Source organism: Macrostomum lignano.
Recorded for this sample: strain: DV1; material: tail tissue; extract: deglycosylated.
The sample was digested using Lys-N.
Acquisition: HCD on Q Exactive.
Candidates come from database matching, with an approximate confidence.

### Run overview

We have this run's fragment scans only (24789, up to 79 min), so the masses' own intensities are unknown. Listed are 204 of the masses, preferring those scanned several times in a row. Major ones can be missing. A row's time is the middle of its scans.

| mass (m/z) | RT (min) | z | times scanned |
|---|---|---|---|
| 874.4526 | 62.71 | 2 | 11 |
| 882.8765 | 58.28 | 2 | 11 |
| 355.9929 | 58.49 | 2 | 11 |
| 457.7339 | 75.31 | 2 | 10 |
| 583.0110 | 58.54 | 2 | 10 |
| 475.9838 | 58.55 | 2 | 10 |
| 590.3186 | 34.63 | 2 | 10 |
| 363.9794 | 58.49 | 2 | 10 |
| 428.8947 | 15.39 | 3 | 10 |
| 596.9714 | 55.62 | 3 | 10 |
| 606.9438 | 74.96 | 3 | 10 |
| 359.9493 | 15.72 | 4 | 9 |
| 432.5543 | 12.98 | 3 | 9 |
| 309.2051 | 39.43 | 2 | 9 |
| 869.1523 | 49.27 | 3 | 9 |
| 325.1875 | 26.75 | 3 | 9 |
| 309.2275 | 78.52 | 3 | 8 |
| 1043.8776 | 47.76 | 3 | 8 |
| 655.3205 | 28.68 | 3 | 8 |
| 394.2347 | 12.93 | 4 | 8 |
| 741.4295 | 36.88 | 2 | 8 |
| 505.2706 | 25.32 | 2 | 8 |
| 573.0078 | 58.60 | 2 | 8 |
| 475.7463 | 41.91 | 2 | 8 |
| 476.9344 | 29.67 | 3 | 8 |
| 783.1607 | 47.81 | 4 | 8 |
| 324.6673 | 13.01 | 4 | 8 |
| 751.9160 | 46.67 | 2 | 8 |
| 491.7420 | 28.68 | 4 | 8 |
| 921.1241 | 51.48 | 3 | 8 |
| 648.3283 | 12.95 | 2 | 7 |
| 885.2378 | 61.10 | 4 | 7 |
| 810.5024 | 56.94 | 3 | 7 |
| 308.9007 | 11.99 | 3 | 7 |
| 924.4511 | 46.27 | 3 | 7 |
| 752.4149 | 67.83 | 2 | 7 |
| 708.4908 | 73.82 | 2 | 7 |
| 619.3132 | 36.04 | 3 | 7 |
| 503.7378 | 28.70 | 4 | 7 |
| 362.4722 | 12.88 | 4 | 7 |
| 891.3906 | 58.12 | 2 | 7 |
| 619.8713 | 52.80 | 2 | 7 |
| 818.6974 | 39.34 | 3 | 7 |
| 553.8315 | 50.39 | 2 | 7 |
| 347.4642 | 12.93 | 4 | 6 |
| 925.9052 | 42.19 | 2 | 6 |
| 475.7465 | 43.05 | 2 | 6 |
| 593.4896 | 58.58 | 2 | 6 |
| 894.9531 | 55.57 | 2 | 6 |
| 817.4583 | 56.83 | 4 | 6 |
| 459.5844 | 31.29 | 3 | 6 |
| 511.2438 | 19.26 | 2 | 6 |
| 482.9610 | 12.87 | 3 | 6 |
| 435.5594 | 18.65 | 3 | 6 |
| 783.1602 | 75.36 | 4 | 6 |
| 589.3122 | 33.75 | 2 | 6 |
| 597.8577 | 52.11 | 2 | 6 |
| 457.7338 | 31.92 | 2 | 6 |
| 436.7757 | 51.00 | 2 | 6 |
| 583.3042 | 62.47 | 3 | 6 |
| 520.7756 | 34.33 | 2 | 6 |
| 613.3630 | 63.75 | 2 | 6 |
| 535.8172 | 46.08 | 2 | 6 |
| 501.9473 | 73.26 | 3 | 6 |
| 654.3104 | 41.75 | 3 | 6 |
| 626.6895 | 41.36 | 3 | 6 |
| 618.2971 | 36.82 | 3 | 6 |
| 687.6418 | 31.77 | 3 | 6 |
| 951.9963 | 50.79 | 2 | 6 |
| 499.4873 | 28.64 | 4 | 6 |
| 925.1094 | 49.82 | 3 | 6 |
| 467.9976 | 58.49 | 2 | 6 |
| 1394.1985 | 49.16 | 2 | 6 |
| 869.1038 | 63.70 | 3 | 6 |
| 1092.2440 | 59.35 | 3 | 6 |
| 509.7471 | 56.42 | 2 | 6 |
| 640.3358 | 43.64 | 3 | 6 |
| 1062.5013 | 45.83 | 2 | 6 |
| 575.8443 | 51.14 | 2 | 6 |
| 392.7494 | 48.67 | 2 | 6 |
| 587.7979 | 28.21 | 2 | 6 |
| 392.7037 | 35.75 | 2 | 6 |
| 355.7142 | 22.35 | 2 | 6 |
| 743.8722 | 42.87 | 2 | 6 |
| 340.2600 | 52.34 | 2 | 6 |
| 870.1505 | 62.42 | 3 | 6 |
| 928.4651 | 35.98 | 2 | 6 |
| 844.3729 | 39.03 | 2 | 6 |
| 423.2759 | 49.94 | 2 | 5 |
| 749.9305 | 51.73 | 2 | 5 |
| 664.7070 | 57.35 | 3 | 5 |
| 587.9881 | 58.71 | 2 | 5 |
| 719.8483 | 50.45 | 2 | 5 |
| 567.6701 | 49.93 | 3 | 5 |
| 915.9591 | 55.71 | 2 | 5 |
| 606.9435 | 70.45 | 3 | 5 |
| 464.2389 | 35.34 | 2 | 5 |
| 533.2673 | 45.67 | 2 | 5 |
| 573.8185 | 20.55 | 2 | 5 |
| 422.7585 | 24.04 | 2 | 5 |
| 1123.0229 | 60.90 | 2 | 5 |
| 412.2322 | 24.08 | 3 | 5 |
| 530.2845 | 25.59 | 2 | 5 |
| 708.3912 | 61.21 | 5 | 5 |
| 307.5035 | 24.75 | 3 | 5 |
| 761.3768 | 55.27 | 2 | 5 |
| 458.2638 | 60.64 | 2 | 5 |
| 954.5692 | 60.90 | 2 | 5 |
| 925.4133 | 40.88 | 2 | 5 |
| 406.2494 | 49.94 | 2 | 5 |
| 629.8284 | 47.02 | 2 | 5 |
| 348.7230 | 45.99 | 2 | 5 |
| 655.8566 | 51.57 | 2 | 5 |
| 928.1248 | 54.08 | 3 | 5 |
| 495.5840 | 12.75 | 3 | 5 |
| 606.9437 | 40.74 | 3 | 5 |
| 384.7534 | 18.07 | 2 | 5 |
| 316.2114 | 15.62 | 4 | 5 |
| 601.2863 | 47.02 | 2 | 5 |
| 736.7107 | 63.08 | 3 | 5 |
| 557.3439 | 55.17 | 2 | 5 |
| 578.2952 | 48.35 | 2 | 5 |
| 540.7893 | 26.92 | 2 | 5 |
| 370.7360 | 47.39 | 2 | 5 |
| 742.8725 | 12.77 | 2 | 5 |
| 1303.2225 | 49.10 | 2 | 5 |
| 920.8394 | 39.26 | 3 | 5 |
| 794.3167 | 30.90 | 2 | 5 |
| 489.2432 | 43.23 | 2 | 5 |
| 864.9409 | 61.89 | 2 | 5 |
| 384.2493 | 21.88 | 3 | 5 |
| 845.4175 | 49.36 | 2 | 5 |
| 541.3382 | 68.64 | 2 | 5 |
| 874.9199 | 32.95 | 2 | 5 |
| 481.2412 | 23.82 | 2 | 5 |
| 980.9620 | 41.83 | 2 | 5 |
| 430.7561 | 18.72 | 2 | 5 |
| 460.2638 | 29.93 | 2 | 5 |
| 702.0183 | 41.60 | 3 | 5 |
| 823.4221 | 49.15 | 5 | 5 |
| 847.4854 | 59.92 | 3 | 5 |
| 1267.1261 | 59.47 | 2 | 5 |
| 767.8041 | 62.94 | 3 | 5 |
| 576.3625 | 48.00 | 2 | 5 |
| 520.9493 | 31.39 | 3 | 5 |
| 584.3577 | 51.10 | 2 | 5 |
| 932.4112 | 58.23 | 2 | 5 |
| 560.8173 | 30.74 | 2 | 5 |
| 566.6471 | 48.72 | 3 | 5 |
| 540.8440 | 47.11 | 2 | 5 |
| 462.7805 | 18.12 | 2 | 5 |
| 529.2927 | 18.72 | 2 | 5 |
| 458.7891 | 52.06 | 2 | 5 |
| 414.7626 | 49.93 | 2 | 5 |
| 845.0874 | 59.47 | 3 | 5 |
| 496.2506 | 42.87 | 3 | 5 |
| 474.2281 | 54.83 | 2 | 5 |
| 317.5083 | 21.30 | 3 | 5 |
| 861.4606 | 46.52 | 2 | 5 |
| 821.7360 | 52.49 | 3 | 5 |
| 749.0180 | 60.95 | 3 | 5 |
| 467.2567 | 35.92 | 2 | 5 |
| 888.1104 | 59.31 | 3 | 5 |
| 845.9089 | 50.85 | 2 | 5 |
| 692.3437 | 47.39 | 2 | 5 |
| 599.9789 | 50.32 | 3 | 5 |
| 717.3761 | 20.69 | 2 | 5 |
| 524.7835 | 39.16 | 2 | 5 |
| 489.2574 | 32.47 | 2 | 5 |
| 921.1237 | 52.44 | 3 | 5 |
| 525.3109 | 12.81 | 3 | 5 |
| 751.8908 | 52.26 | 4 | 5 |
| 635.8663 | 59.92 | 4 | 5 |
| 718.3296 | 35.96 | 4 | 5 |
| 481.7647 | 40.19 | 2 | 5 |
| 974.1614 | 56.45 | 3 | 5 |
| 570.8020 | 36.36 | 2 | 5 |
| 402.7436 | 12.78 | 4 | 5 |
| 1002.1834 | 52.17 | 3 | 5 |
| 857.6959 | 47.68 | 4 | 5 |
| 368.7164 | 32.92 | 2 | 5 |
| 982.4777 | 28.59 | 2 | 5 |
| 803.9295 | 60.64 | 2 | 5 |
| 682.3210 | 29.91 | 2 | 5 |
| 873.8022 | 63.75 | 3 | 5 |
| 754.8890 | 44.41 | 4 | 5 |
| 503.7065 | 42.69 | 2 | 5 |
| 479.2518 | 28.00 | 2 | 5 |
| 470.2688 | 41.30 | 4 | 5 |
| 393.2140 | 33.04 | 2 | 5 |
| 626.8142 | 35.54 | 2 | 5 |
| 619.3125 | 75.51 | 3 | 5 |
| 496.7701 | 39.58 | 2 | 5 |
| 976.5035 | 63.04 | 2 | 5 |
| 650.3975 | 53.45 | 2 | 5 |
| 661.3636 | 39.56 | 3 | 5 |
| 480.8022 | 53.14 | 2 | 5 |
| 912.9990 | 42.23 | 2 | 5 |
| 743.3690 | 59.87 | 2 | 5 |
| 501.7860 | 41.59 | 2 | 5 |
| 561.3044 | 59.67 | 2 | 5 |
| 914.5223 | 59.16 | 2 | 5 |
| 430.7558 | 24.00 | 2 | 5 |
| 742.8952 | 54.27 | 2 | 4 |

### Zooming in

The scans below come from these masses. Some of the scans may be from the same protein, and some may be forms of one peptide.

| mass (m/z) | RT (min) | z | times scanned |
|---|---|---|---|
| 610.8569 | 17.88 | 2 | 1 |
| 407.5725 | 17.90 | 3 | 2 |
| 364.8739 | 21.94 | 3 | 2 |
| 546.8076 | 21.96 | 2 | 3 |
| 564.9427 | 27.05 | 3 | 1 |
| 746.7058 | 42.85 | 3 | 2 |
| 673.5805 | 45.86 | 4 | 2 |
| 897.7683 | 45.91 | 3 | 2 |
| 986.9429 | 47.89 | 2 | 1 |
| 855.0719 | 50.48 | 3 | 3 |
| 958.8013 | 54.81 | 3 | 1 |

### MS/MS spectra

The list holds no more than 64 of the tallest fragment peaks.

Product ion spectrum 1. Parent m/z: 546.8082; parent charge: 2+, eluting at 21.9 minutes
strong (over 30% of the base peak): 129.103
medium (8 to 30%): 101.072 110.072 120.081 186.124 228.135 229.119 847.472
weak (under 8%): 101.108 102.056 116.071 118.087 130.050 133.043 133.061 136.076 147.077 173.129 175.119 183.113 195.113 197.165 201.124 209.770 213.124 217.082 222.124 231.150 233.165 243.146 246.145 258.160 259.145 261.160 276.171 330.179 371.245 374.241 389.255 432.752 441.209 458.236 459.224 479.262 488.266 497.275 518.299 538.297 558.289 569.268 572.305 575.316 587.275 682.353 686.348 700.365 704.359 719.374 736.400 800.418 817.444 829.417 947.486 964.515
Candidate: KFLESGGKQV
P(correct): 99%
From: Protein disulfide-isomerase (A0A1I8HRX2)
What each peak is:
101.07,Imm-Q
101.11,a1
102.06,Imm-E
118.09,y1
120.08,Imm-F
228.14,y2-H2O
229.12,y2-NH3
243.15,int. GGK
246.15,y2
258.16,b2-H2O
259.15,b2-NH3
276.17,b2
330.18,int. SGGK
371.25,b3-H2O
374.24,y3
389.26,b3
479.26,b9-H2O++
488.27,b9++
518.30,b4
538.30,p-NH3++
558.29,y6-NH3
575.32,y6
686.35,y7-H2O
704.36,y7
719.37,b7
800.42,y8-NH3
817.44,y8
847.47,b8
947.49,y9-NH3
964.52,y9

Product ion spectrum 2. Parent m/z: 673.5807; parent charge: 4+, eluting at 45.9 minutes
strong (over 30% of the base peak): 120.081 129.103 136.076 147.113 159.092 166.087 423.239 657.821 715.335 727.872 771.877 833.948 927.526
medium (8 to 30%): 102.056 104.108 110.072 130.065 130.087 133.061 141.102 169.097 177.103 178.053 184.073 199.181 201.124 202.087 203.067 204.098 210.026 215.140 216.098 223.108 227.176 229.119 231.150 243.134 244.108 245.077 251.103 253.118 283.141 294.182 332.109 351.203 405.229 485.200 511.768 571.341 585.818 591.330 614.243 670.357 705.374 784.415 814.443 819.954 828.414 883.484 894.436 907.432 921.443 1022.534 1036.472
Candidate: KFFPANSDEIIDYEGDRTLEGFK
P(correct): 99%
From: Protein disulfide-isomerase (A0A1I8HRX2)
What each peak is:
102.06,Imm-E
120.08,Imm-F
129.10,y1-H2O
130.09,y1-NH3
136.08,Imm-Y
141.10,int. PA-CO
147.11,y1
169.10,int. PA
199.18,int. II-CO
201.12,int. ID-CO
203.07,int. SD
215.14,int. TL
227.18,int. II
229.12,int. ID
243.13,int. EI
245.08,int. DE
283.14,int. PAN
294.18,y2
332.11,int. SDE
351.20,y3
405.23,b3-H2O
423.24,b3
485.20,int. PANSD
511.77,y9++
591.33,b5
614.24,int. PANSDE
657.82,y11++
705.37,b6
715.34,y12++
771.88,y13++
828.41,y14++
907.43,b8
1022.53,y9
1036.47,b9

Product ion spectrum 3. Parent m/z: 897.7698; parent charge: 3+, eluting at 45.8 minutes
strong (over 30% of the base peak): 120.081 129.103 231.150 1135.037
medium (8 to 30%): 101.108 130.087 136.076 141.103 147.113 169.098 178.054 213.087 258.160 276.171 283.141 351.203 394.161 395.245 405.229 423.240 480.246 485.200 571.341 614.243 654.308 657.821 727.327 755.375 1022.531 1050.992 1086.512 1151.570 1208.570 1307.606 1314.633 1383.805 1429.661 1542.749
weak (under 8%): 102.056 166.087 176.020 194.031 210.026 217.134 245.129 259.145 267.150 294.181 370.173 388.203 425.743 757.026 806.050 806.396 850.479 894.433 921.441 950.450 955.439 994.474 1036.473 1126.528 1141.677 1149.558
Same neutral mass as scan 2, in a different charge state and at about the same time. The peaks in common include scan 2's b3, b9, y1, y2, y3, y9 and y11++.
Candidate: KFFPANSDEIIDYEGDRTLEGFK
P(correct): 99%
From: Protein disulfide-isomerase (A0A1I8HRX2)
What each peak is:
101.11,a1
102.06,Imm-E
120.08,Imm-F
129.10,y1-H2O
130.09,y1-NH3
136.08,Imm-Y
141.10,int. PA-CO
147.11,y1
169.10,int. PA
217.13,int. FP-CO
245.13,int. FP
258.16,b2-H2O
259.15,b2-NH3
276.17,b2
283.14,int. PAN
294.18,y2
351.20,y3
370.17,int. PANS
395.25,a3
405.23,b3-H2O
423.24,b3
425.74,y7++
480.25,y4
485.20,int. PANSD
614.24,int. PANSDE
657.82,y11++
757.03,y20+++
806.05,y21+++
850.48,y7
950.45,y16++
1022.53,y9
1036.47,b9
1050.99,y18++
1086.51,y19++
1126.53,y20-NH3++
1135.04,y20++
1149.56,b10
1151.57,y10
1208.57,y21++
1314.63,y11
1429.66,y12
1542.75,y13

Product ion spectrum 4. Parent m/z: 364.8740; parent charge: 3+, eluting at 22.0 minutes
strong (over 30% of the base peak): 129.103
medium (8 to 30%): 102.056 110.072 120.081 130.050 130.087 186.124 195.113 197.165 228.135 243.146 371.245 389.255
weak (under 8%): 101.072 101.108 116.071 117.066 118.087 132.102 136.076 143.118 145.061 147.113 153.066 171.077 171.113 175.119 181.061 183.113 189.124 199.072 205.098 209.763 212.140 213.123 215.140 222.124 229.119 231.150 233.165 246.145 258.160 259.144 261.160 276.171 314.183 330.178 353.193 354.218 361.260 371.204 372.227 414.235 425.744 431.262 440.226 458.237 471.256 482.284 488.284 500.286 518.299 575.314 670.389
Same neutral mass as scan 1, at another charge and at about the same time. The peaks in common include that scan's b2, b3, b4, y1, y2 and y6.
Candidate: KFLESGGKQV
P(correct): 99%
From: Protein disulfide-isomerase (A0A1I8HRX2)
What each peak is:
101.07,Imm-Q
101.11,a1
102.06,Imm-E
118.09,y1
120.08,Imm-F
186.12,b3-H2O++
228.14,y2-H2O
229.12,y2-NH3
243.15,int. GGK
246.15,y2
258.16,b2-H2O
259.14,b2-NH3
276.17,b2
314.18,int. GKQ
330.18,int. SGGK
361.26,a3
371.20,int. GGKQ
371.25,b3-H2O
372.23,b3-NH3
389.26,b3
414.24,y4-NH3
431.26,y4
471.26,y5-NH3
488.28,y5
500.29,b4-H2O
518.30,b4
575.31,y6

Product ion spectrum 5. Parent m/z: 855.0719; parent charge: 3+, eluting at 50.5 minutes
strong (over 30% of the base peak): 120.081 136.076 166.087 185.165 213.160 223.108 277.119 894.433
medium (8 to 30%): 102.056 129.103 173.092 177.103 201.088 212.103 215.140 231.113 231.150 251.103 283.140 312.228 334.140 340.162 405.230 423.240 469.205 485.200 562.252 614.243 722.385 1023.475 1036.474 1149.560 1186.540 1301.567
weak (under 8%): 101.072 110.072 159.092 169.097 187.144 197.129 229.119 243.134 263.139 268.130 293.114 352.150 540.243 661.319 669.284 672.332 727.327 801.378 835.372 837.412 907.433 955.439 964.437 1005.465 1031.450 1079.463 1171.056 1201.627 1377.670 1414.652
Against scan 3, this peptide measures about 128.09 Da lighter. Recurring here: that scan's b3, b9 and b10. Moved by the same mass: that scan's y2 to 166.09 (y1 here), y3 to 223.11 (y2 here), y4 to 352.15 (y3 here), y7 to 722.39 (y6 here), y9 to 894.43 (y8 here).
Candidate: KFFPANSDEIIDYEGDRTLEGF
P(correct): 99%
From: Protein disulfide-isomerase (A0A1I8HRX2)
What each peak is:
102.06,Imm-E
120.08,Imm-F
136.08,Imm-Y
166.09,y1
169.10,int. PA
187.14,int. TL-CO
197.13,int. TL-H2O
215.14,int. TL
223.11,y2
229.12,int. ID
243.13,int. EI
283.14,int. PAN
293.11,int. YE
334.14,y3-H2O
352.15,y3
405.23,b3-H2O
423.24,b3
485.20,int. PANSD
614.24,int. PANSDE
722.39,y6
837.41,y7
894.43,y8
907.43,b8
1005.47,y9-H2O
1023.48,y9
1036.47,b9
1149.56,b10
1171.06,b20++
1186.54,y10
1301.57,y11
1377.67,b12
1414.65,y12

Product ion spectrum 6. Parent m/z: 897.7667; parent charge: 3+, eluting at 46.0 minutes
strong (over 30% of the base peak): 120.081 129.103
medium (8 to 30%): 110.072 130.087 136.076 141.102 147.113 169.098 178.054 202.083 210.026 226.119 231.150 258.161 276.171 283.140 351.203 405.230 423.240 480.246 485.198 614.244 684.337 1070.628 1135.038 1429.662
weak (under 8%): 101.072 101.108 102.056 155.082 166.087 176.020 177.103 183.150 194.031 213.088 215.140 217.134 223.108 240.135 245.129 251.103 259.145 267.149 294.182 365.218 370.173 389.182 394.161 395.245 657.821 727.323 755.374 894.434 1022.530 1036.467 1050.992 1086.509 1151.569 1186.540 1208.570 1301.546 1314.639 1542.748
Same precursor as scan 3 and at about the same time. Recurring here: scan 3's y11, y11++, y12, y13, y18++, y19++, y20++ and y21++.
Candidate: KFFPANSDEIIDYEGDRTLEGFK
P(correct): 90%
From: Protein disulfide-isomerase (A0A1I8HRX2)
What each peak is:
101.11,a1
102.06,Imm-E
120.08,Imm-F
129.10,y1-H2O
130.09,y1-NH3
136.08,Imm-Y
147.11,y1
258.16,b2-H2O
259.15,b2-NH3
276.17,b2
283.14,int. PAN
294.18,y2
351.20,y3
370.17,int. PANS
395.25,a3
405.23,b3-H2O
423.24,b3
480.25,y4
485.20,int. PANSD
614.24,int. PANSDE
657.82,y11++
1022.53,y9
1036.47,b9
1050.99,y18++
1086.51,y19++
1135.04,y20++
1151.57,y10
1208.57,y21++
1314.64,y11
1429.66,y12
1542.75,y13

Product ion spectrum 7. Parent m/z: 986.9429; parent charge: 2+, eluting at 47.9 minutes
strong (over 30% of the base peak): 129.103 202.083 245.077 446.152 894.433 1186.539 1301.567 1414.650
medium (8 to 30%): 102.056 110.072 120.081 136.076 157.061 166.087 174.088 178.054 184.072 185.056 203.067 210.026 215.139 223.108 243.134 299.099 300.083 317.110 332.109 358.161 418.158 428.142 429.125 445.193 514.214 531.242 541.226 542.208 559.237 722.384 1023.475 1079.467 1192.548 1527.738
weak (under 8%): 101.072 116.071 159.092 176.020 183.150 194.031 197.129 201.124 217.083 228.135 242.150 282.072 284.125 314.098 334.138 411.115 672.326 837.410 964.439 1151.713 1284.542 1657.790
Against scan 5, this peptide measures about 590.32 Da lighter. Recurring here: scan 5's y2, y6, y7, y8, y9, y10, y11 and y12. Shifted by that mass: scan 5's b8 to 317.11 (b3 here), b9 to 446.15 (b4 here), b10 to 559.24 (b5 here).
Candidate: NSDEIIDYEGDRTLEGF
P(correct): 99%
From: Protein disulfide-isomerase (A0A1I8HRX2)
What each peak is:
102.06,Imm-E
120.08,Imm-F
136.08,Imm-Y
166.09,y1
174.09,a2
184.07,b2-H2O
185.06,b2-NH3
197.13,int. TL-H2O
202.08,b2
203.07,int. SD
215.14,int. TL
217.08,int. DE-CO
223.11,y2
243.13,int. EI
245.08,int. DE
299.10,b3-H2O
300.08,b3-NH3
314.10,int. SDE-H2O
317.11,b3
332.11,int. SDE
334.14,y3-H2O
358.16,int. DEI
418.16,a4
428.14,b4-H2O
429.13,b4-NH3
445.19,int. SDEI
446.15,b4
531.24,a5
541.23,b5-H2O
542.21,b5-NH3
559.24,b5
672.33,b6
722.38,y6
837.41,y7
894.43,y8
1023.48,y9
1186.54,y10
1284.54,y11-NH3
1301.57,y11
1414.65,y12
1527.74,y13

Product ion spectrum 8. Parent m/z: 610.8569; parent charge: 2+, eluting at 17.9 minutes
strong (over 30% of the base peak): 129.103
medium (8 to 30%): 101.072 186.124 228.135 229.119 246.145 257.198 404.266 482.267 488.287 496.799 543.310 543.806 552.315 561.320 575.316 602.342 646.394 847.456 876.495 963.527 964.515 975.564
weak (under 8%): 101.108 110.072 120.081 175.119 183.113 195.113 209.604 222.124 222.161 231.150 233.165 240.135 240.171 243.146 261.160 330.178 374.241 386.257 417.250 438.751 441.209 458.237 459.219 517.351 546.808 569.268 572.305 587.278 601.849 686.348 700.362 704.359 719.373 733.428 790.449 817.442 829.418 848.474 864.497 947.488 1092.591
Against scan 1, the neutral mass is about 128.10 Da heavier. The peaks in common include that scan's y2, y3, y6, y7, y8 and y9. Shifted by that mass, divided by the ion's charge: that scan's b2 to 404.27 (b3 here), b3 to 517.35 (b4 here), b4 to 646.39 (b5 here), b8 to 975.56 (b9 here), b9++ to 552.32 (b10++ here).
Candidate: KKFLESGGKQV
P(correct): 99%
From: Protein disulfide-isomerase (A0A1I8HRX2)
What each peak is:
101.07,Imm-Q
101.11,a1
120.08,Imm-F
186.12,int. GK
228.14,y2-H2O
229.12,y2-NH3
233.17,int. FL-CO
240.17,b2-NH3
243.15,int. GGK
246.15,y2
257.20,b2
261.16,int. FL
330.18,int. SGGK
374.24,y3
386.26,b3-H2O
404.27,b3
488.29,y5
517.35,b4
543.31,b10-H2O++
543.81,b10-NH3++
546.81,y10++
552.32,b10++
575.32,y6
601.85,p-H2O++
602.34,p-NH3++
646.39,b5
686.35,y7-H2O
704.36,y7
733.43,b6
790.45,b7
817.44,y8
947.49,y9-NH3
964.52,y9
975.56,b9

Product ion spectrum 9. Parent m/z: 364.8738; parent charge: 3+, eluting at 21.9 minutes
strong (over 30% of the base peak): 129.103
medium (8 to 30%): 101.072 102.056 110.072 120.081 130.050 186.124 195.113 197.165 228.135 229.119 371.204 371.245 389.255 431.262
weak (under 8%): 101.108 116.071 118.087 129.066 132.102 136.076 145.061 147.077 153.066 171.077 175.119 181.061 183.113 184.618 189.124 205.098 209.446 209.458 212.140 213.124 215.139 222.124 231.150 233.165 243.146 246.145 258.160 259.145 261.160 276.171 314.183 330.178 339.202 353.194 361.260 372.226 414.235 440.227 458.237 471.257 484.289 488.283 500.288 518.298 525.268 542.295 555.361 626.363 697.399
The same precursor as scan 4 and at about the same time. Recurring here: that scan's b2, b3, b4, y1, y2, y4 and y5.
Candidate: KFLESGGKQV
P(correct): 99%
From: Protein disulfide-isomerase (A0A1I8HRX2)
What each peak is:
101.07,Imm-Q
101.11,a1
102.06,Imm-E
118.09,y1
120.08,Imm-F
186.12,b3-H2O++
228.14,y2-H2O
229.12,y2-NH3
243.15,int. GGK
246.15,y2
258.16,b2-H2O
259.15,b2-NH3
276.17,b2
314.18,int. GKQ
330.18,int. SGGK
361.26,a3
371.20,int. GGKQ
371.25,b3-H2O
372.23,b3-NH3
389.26,b3
414.24,y4-NH3
431.26,y4
471.26,y5-NH3
488.28,y5
500.29,b4-H2O
518.30,b4

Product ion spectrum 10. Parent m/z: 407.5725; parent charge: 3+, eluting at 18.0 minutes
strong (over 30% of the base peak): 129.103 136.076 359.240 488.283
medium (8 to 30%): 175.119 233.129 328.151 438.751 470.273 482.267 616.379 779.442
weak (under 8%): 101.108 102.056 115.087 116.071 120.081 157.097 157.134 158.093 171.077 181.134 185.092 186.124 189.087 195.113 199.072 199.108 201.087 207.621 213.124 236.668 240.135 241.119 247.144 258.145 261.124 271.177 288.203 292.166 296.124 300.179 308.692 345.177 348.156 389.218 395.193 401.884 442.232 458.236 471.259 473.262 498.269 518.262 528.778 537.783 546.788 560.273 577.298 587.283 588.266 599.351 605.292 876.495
Candidate: SAVKIFSEAIR
P(correct): 90%
What each peak is:
101.11,Imm-K
102.06,Imm-E
120.08,Imm-F
158.09,y1-NH3
175.12,y1
240.14,b3-H2O
258.15,b3
271.18,y2-NH3
288.20,y2
359.24,y3
470.27,y4-H2O
471.26,y4-NH3
488.28,y4

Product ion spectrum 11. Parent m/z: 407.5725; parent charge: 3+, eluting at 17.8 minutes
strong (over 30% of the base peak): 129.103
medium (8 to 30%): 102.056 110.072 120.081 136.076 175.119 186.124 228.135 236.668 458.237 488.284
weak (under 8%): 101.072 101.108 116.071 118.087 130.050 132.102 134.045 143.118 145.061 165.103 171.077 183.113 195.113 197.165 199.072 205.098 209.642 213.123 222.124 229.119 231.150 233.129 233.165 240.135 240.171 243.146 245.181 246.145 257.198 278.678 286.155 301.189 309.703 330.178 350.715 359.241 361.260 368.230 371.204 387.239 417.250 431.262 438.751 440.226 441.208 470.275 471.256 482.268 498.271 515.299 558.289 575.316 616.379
The same neutral mass as scan 8, in a different charge state and at about the same time. The peaks in common include that scan's b2, y2, y5 and y6.
Candidate: KKFLESGGKQV
P(correct): 99%
From: Protein disulfide-isomerase (A0A1I8HRX2)
What each peak is:
101.07,Imm-Q
101.11,a1
102.06,Imm-E
118.09,y1
120.08,Imm-F
129.10,b2++
145.06,int. SG
186.12,int. GK
228.14,y2-H2O
229.12,y2-NH3
240.17,b2-NH3
243.15,int. GGK
246.15,y2
257.20,b2
330.18,int. SGGK
371.20,int. GGKQ
387.24,b3-NH3
431.26,y4
471.26,y5-NH3
488.28,y5
558.29,y6-NH3
575.32,y6

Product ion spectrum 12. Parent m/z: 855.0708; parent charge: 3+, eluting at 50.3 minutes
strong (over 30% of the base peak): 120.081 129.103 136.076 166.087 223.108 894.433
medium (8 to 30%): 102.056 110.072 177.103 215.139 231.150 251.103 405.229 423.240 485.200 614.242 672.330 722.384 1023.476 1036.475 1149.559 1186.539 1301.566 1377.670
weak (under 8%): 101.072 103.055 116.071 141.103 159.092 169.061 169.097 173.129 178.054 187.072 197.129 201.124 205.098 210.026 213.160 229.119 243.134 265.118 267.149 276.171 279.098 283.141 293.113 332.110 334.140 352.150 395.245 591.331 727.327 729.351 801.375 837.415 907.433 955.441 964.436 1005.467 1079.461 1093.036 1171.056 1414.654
Same precursor as scan 5 and at about the same time. Recurring here: scan 5's y3, y6, y7, y8, y9, y10, y11 and y12.
Candidate: KFFPANSDEIIDYEGDRTLEGF
P(correct): 99%
From: Protein disulfide-isomerase (A0A1I8HRX2)
What each peak is:
102.06,Imm-E
120.08,Imm-F
136.08,Imm-Y
141.10,int. PA-CO
166.09,y1
169.06,int. EG-H2O
169.10,int. PA
187.07,int. EG
197.13,int. TL-H2O
201.12,int. ID-CO
205.10,y2-H2O
215.14,int. TL
223.11,y2
229.12,int. ID
243.13,int. EI
251.10,int. DY-CO
265.12,int. YE-CO
276.17,b2
279.10,int. DY
283.14,int. PAN
293.11,int. YE
332.11,int. SDE
334.14,y3-H2O
352.15,y3
395.25,a3
405.23,b3-H2O
423.24,b3
485.20,int. PANSD
591.33,b5
614.24,int. PANSDE
722.38,y6
837.42,y7
894.43,y8
907.43,b8
1005.47,y9-H2O
1023.48,y9
1036.48,b9
1149.56,b10
1171.06,b20++
1186.54,y10
1301.57,y11
1377.67,b12
1414.65,y12

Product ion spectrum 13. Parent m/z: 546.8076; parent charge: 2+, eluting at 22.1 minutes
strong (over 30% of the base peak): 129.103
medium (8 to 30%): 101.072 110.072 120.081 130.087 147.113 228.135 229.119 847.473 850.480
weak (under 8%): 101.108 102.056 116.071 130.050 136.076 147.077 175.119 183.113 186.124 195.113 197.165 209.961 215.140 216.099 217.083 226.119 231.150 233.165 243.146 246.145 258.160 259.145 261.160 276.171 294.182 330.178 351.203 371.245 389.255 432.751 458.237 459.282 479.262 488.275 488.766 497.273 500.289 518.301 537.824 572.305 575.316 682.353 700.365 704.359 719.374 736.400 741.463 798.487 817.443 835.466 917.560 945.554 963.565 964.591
The same neutral mass as scan 4, in a different charge state and at about the same time. The peaks in common include that scan's b2, b3, b4, y2 and y6.
Candidate: KFLESGGKQV
P(correct): 99%
From: Protein disulfide-isomerase (A0A1I8HRX2)
What each peak is:
101.07,Imm-Q
101.11,a1
102.06,Imm-E
120.08,Imm-F
228.14,y2-H2O
229.12,y2-NH3
243.15,int. GGK
246.15,y2
258.16,b2-H2O
259.15,b2-NH3
276.17,b2
330.18,int. SGGK
371.25,b3-H2O
389.26,b3
479.26,b9-H2O++
500.29,b4-H2O
518.30,b4
575.32,y6
704.36,y7
719.37,b7
817.44,y8
847.47,b8
Likely co-fragmented peptide: KITRIEGFK [z=2] - y1 147.11, y2 294.18, y3 351.20, b6 741.46, b7 798.49, y7 850.48, b8 945.55, y8 963.57

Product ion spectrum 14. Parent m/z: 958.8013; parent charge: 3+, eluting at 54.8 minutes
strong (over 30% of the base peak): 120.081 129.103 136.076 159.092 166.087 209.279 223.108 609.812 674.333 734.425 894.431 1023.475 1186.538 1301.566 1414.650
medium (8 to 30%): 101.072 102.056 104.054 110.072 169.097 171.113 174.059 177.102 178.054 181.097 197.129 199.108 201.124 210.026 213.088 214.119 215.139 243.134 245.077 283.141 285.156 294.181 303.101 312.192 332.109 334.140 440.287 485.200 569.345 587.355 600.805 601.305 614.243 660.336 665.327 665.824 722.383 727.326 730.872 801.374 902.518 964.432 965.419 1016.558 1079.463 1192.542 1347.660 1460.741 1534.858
Relative to scan 5, this peptide measures about 311.19 Da heavier. Shared peaks include that scan's y1, y2, y6, y8, y9, y10, y11 and y12. Moved by the same mass: scan 5's b3 to 734.43 (b6 here), b9 to 1347.66 (b12 here), b10 to 1460.74 (b13 here).
Candidate: PTIKFFPANSDEIIDYEGDRTLEGF
P(correct): 99%
From: Protein disulfide-isomerase (A0A1I8HRX2)
What each peak is:
102.06,Imm-E
120.08,Imm-F
136.08,Imm-Y
166.09,y1
169.10,int. PA
171.11,a2
181.10,b2-H2O
197.13,int. TI-H2O
199.11,b2
215.14,int. TI
223.11,y2
243.13,int. EI
245.08,int. DE
283.14,int. PAN
294.18,b5++
312.19,b3
332.11,int. SDE
334.14,y3-H2O
440.29,b4
485.20,int. PANSD
569.35,b5-H2O
587.36,b5
600.81,b11-H2O++
601.31,b11-NH3++
609.81,b11++
614.24,int. PANSDE
665.33,b12-H2O++
665.82,b12-NH3++
674.33,b12++
722.38,y6
730.87,b13++
734.43,b6
894.43,y8
902.52,b8
1016.56,b9
1023.48,y9
1186.54,y10
1301.57,y11
1347.66,b12
1414.65,y12
1460.74,b13

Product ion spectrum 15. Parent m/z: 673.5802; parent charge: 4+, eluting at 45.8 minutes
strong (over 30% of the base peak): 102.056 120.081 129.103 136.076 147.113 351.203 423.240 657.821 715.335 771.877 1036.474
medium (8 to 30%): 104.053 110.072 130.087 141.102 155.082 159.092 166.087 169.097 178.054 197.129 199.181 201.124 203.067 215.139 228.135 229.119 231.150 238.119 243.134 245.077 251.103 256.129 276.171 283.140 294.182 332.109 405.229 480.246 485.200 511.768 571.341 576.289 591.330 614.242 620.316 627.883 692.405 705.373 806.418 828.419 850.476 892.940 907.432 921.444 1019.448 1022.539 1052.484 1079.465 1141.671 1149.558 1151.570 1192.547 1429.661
Same precursor as scan 2 and at about the same time. Recurring here: scan 2's y1, y2, y3, y9++, y11++, y12++, y13++ and y14++.
Candidate: KFFPANSDEIIDYEGDRTLEGFK
P(correct): 99%
From: Protein disulfide-isomerase (A0A1I8HRX2)
What each peak is:
102.06,Imm-E
120.08,Imm-F
129.10,y1-H2O
130.09,y1-NH3
136.08,Imm-Y
141.10,int. PA-CO
147.11,y1
169.10,int. PA
197.13,int. TL-H2O
201.12,int. ID-CO
203.07,int. SD
215.14,int. TL
229.12,int. ID
243.13,int. EI
245.08,int. DE
276.17,b2
283.14,int. PAN
294.18,y2
332.11,int. SDE
351.20,y3
405.23,b3-H2O
423.24,b3
480.25,y4
485.20,int. PANSD
511.77,y9++
576.29,y10++
591.33,b5
614.24,int. PANSDE
657.82,y11++
705.37,b6
715.34,y12++
771.88,y13++
828.42,y14++
850.48,y7
892.94,y15++
907.43,b8
1019.45,b9-NH3
1036.47,b9
1149.56,b10
1151.57,y10
1429.66,y12

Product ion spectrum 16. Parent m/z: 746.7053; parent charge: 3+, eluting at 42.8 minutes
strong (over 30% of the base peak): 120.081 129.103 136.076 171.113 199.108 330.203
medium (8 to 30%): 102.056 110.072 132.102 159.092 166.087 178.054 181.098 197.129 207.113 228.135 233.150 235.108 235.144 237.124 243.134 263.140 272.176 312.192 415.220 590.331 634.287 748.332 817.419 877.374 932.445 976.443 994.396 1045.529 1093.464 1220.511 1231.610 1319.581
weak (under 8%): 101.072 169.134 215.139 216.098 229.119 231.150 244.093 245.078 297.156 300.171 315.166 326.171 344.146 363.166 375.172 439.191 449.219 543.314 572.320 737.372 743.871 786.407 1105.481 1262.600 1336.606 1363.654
Candidate: KMDSTANEVEDVKVQSFPTI
P(correct): 99%
From: Protein disulfide-isomerase (A0A1I8HRX2)
What each peak is:
101.07,Imm-Q
102.06,Imm-E
120.08,Imm-F
132.10,y1
215.14,y2-H2O
233.15,y2
297.16,int. VQS-H2O
312.19,y3-H2O
315.17,int. VQS
330.20,y3
344.15,int. VED
363.17,int. QSF
375.17,b3
439.19,b8++
634.29,b6
737.37,y13-NH3++
748.33,b7
877.37,b8
976.44,b9
1105.48,b10
1220.51,b11
1319.58,b12

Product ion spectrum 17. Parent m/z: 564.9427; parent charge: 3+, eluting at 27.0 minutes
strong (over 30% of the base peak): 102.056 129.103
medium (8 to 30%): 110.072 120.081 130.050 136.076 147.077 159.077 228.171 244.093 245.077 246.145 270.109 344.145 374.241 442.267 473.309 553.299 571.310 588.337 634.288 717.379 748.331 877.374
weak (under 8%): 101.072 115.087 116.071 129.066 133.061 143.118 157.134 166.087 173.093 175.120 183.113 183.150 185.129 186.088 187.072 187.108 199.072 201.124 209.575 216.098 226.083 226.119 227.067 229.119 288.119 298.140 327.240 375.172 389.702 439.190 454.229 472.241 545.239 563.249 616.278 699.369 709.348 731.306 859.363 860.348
Compared with scan 16, this peptide measures about 545.29 Da lighter. Recurring here: scan 16's b3, b6, b7, b8 and b8++.
Candidate: KMDSTANEVEDVKVQ
P(correct): 99%
From: Protein disulfide-isomerase (A0A1I8HRX2)
What each peak is:
101.07,Imm-Q
102.06,Imm-E
129.07,y1-H2O
130.05,y1-NH3
147.08,y1
229.12,y2-NH3
246.15,y2
327.24,int. VKV
344.15,int. VED
374.24,y3
375.17,b3
439.19,b8++
442.27,int. DVKV
472.24,int. EDVK
473.31,y4
545.24,b5-H2O
563.25,b5
571.31,y5-NH3
588.34,y5
616.28,b6-H2O
634.29,b6
699.37,y6-H2O
717.38,y6
731.31,b7-NH3
748.33,b7
859.36,b8-H2O
860.35,b8-NH3
877.37,b8

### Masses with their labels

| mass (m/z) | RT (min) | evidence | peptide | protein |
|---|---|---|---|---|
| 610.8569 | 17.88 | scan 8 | KKFLESGGKQV | Protein disulfide-isomerase (A0A1I8HRX2) |
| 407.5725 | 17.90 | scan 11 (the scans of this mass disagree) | KKFLESGGKQV | Protein disulfide-isomerase (A0A1I8HRX2) |
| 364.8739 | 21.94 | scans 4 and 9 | KFLESGGKQV | Protein disulfide-isomerase (A0A1I8HRX2) |
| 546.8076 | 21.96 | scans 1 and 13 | KFLESGGKQV | Protein disulfide-isomerase (A0A1I8HRX2) |
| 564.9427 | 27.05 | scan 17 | KMDSTANEVEDVKVQ | Protein disulfide-isomerase (A0A1I8HRX2) |
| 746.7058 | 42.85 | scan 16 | KMDSTANEVEDVKVQSFPTI | Protein disulfide-isomerase (A0A1I8HRX2) |
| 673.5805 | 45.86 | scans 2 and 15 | KFFPANSDEIIDYEGDRTLEGFK | Protein disulfide-isomerase (A0A1I8HRX2) |
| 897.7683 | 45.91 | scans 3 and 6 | KFFPANSDEIIDYEGDRTLEGFK | Protein disulfide-isomerase (A0A1I8HRX2) |
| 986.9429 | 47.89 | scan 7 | NSDEIIDYEGDRTLEGF | Protein disulfide-isomerase (A0A1I8HRX2) |
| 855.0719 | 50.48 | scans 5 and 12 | KFFPANSDEIIDYEGDRTLEGF | Protein disulfide-isomerase (A0A1I8HRX2) |
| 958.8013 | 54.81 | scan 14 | PTIKFFPANSDEIIDYEGDRTLEGF | Protein disulfide-isomerase (A0A1I8HRX2) |

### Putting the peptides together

- Scans 1, 2, 3, 4, 5, 6, 7, 8, 9, 11, 12, 13, 14, 15, 16 and 17: 8 peptides of Protein disulfide-isomerase (A0A1I8HRX2). These scans cover residues 425-477 of its 493 residues.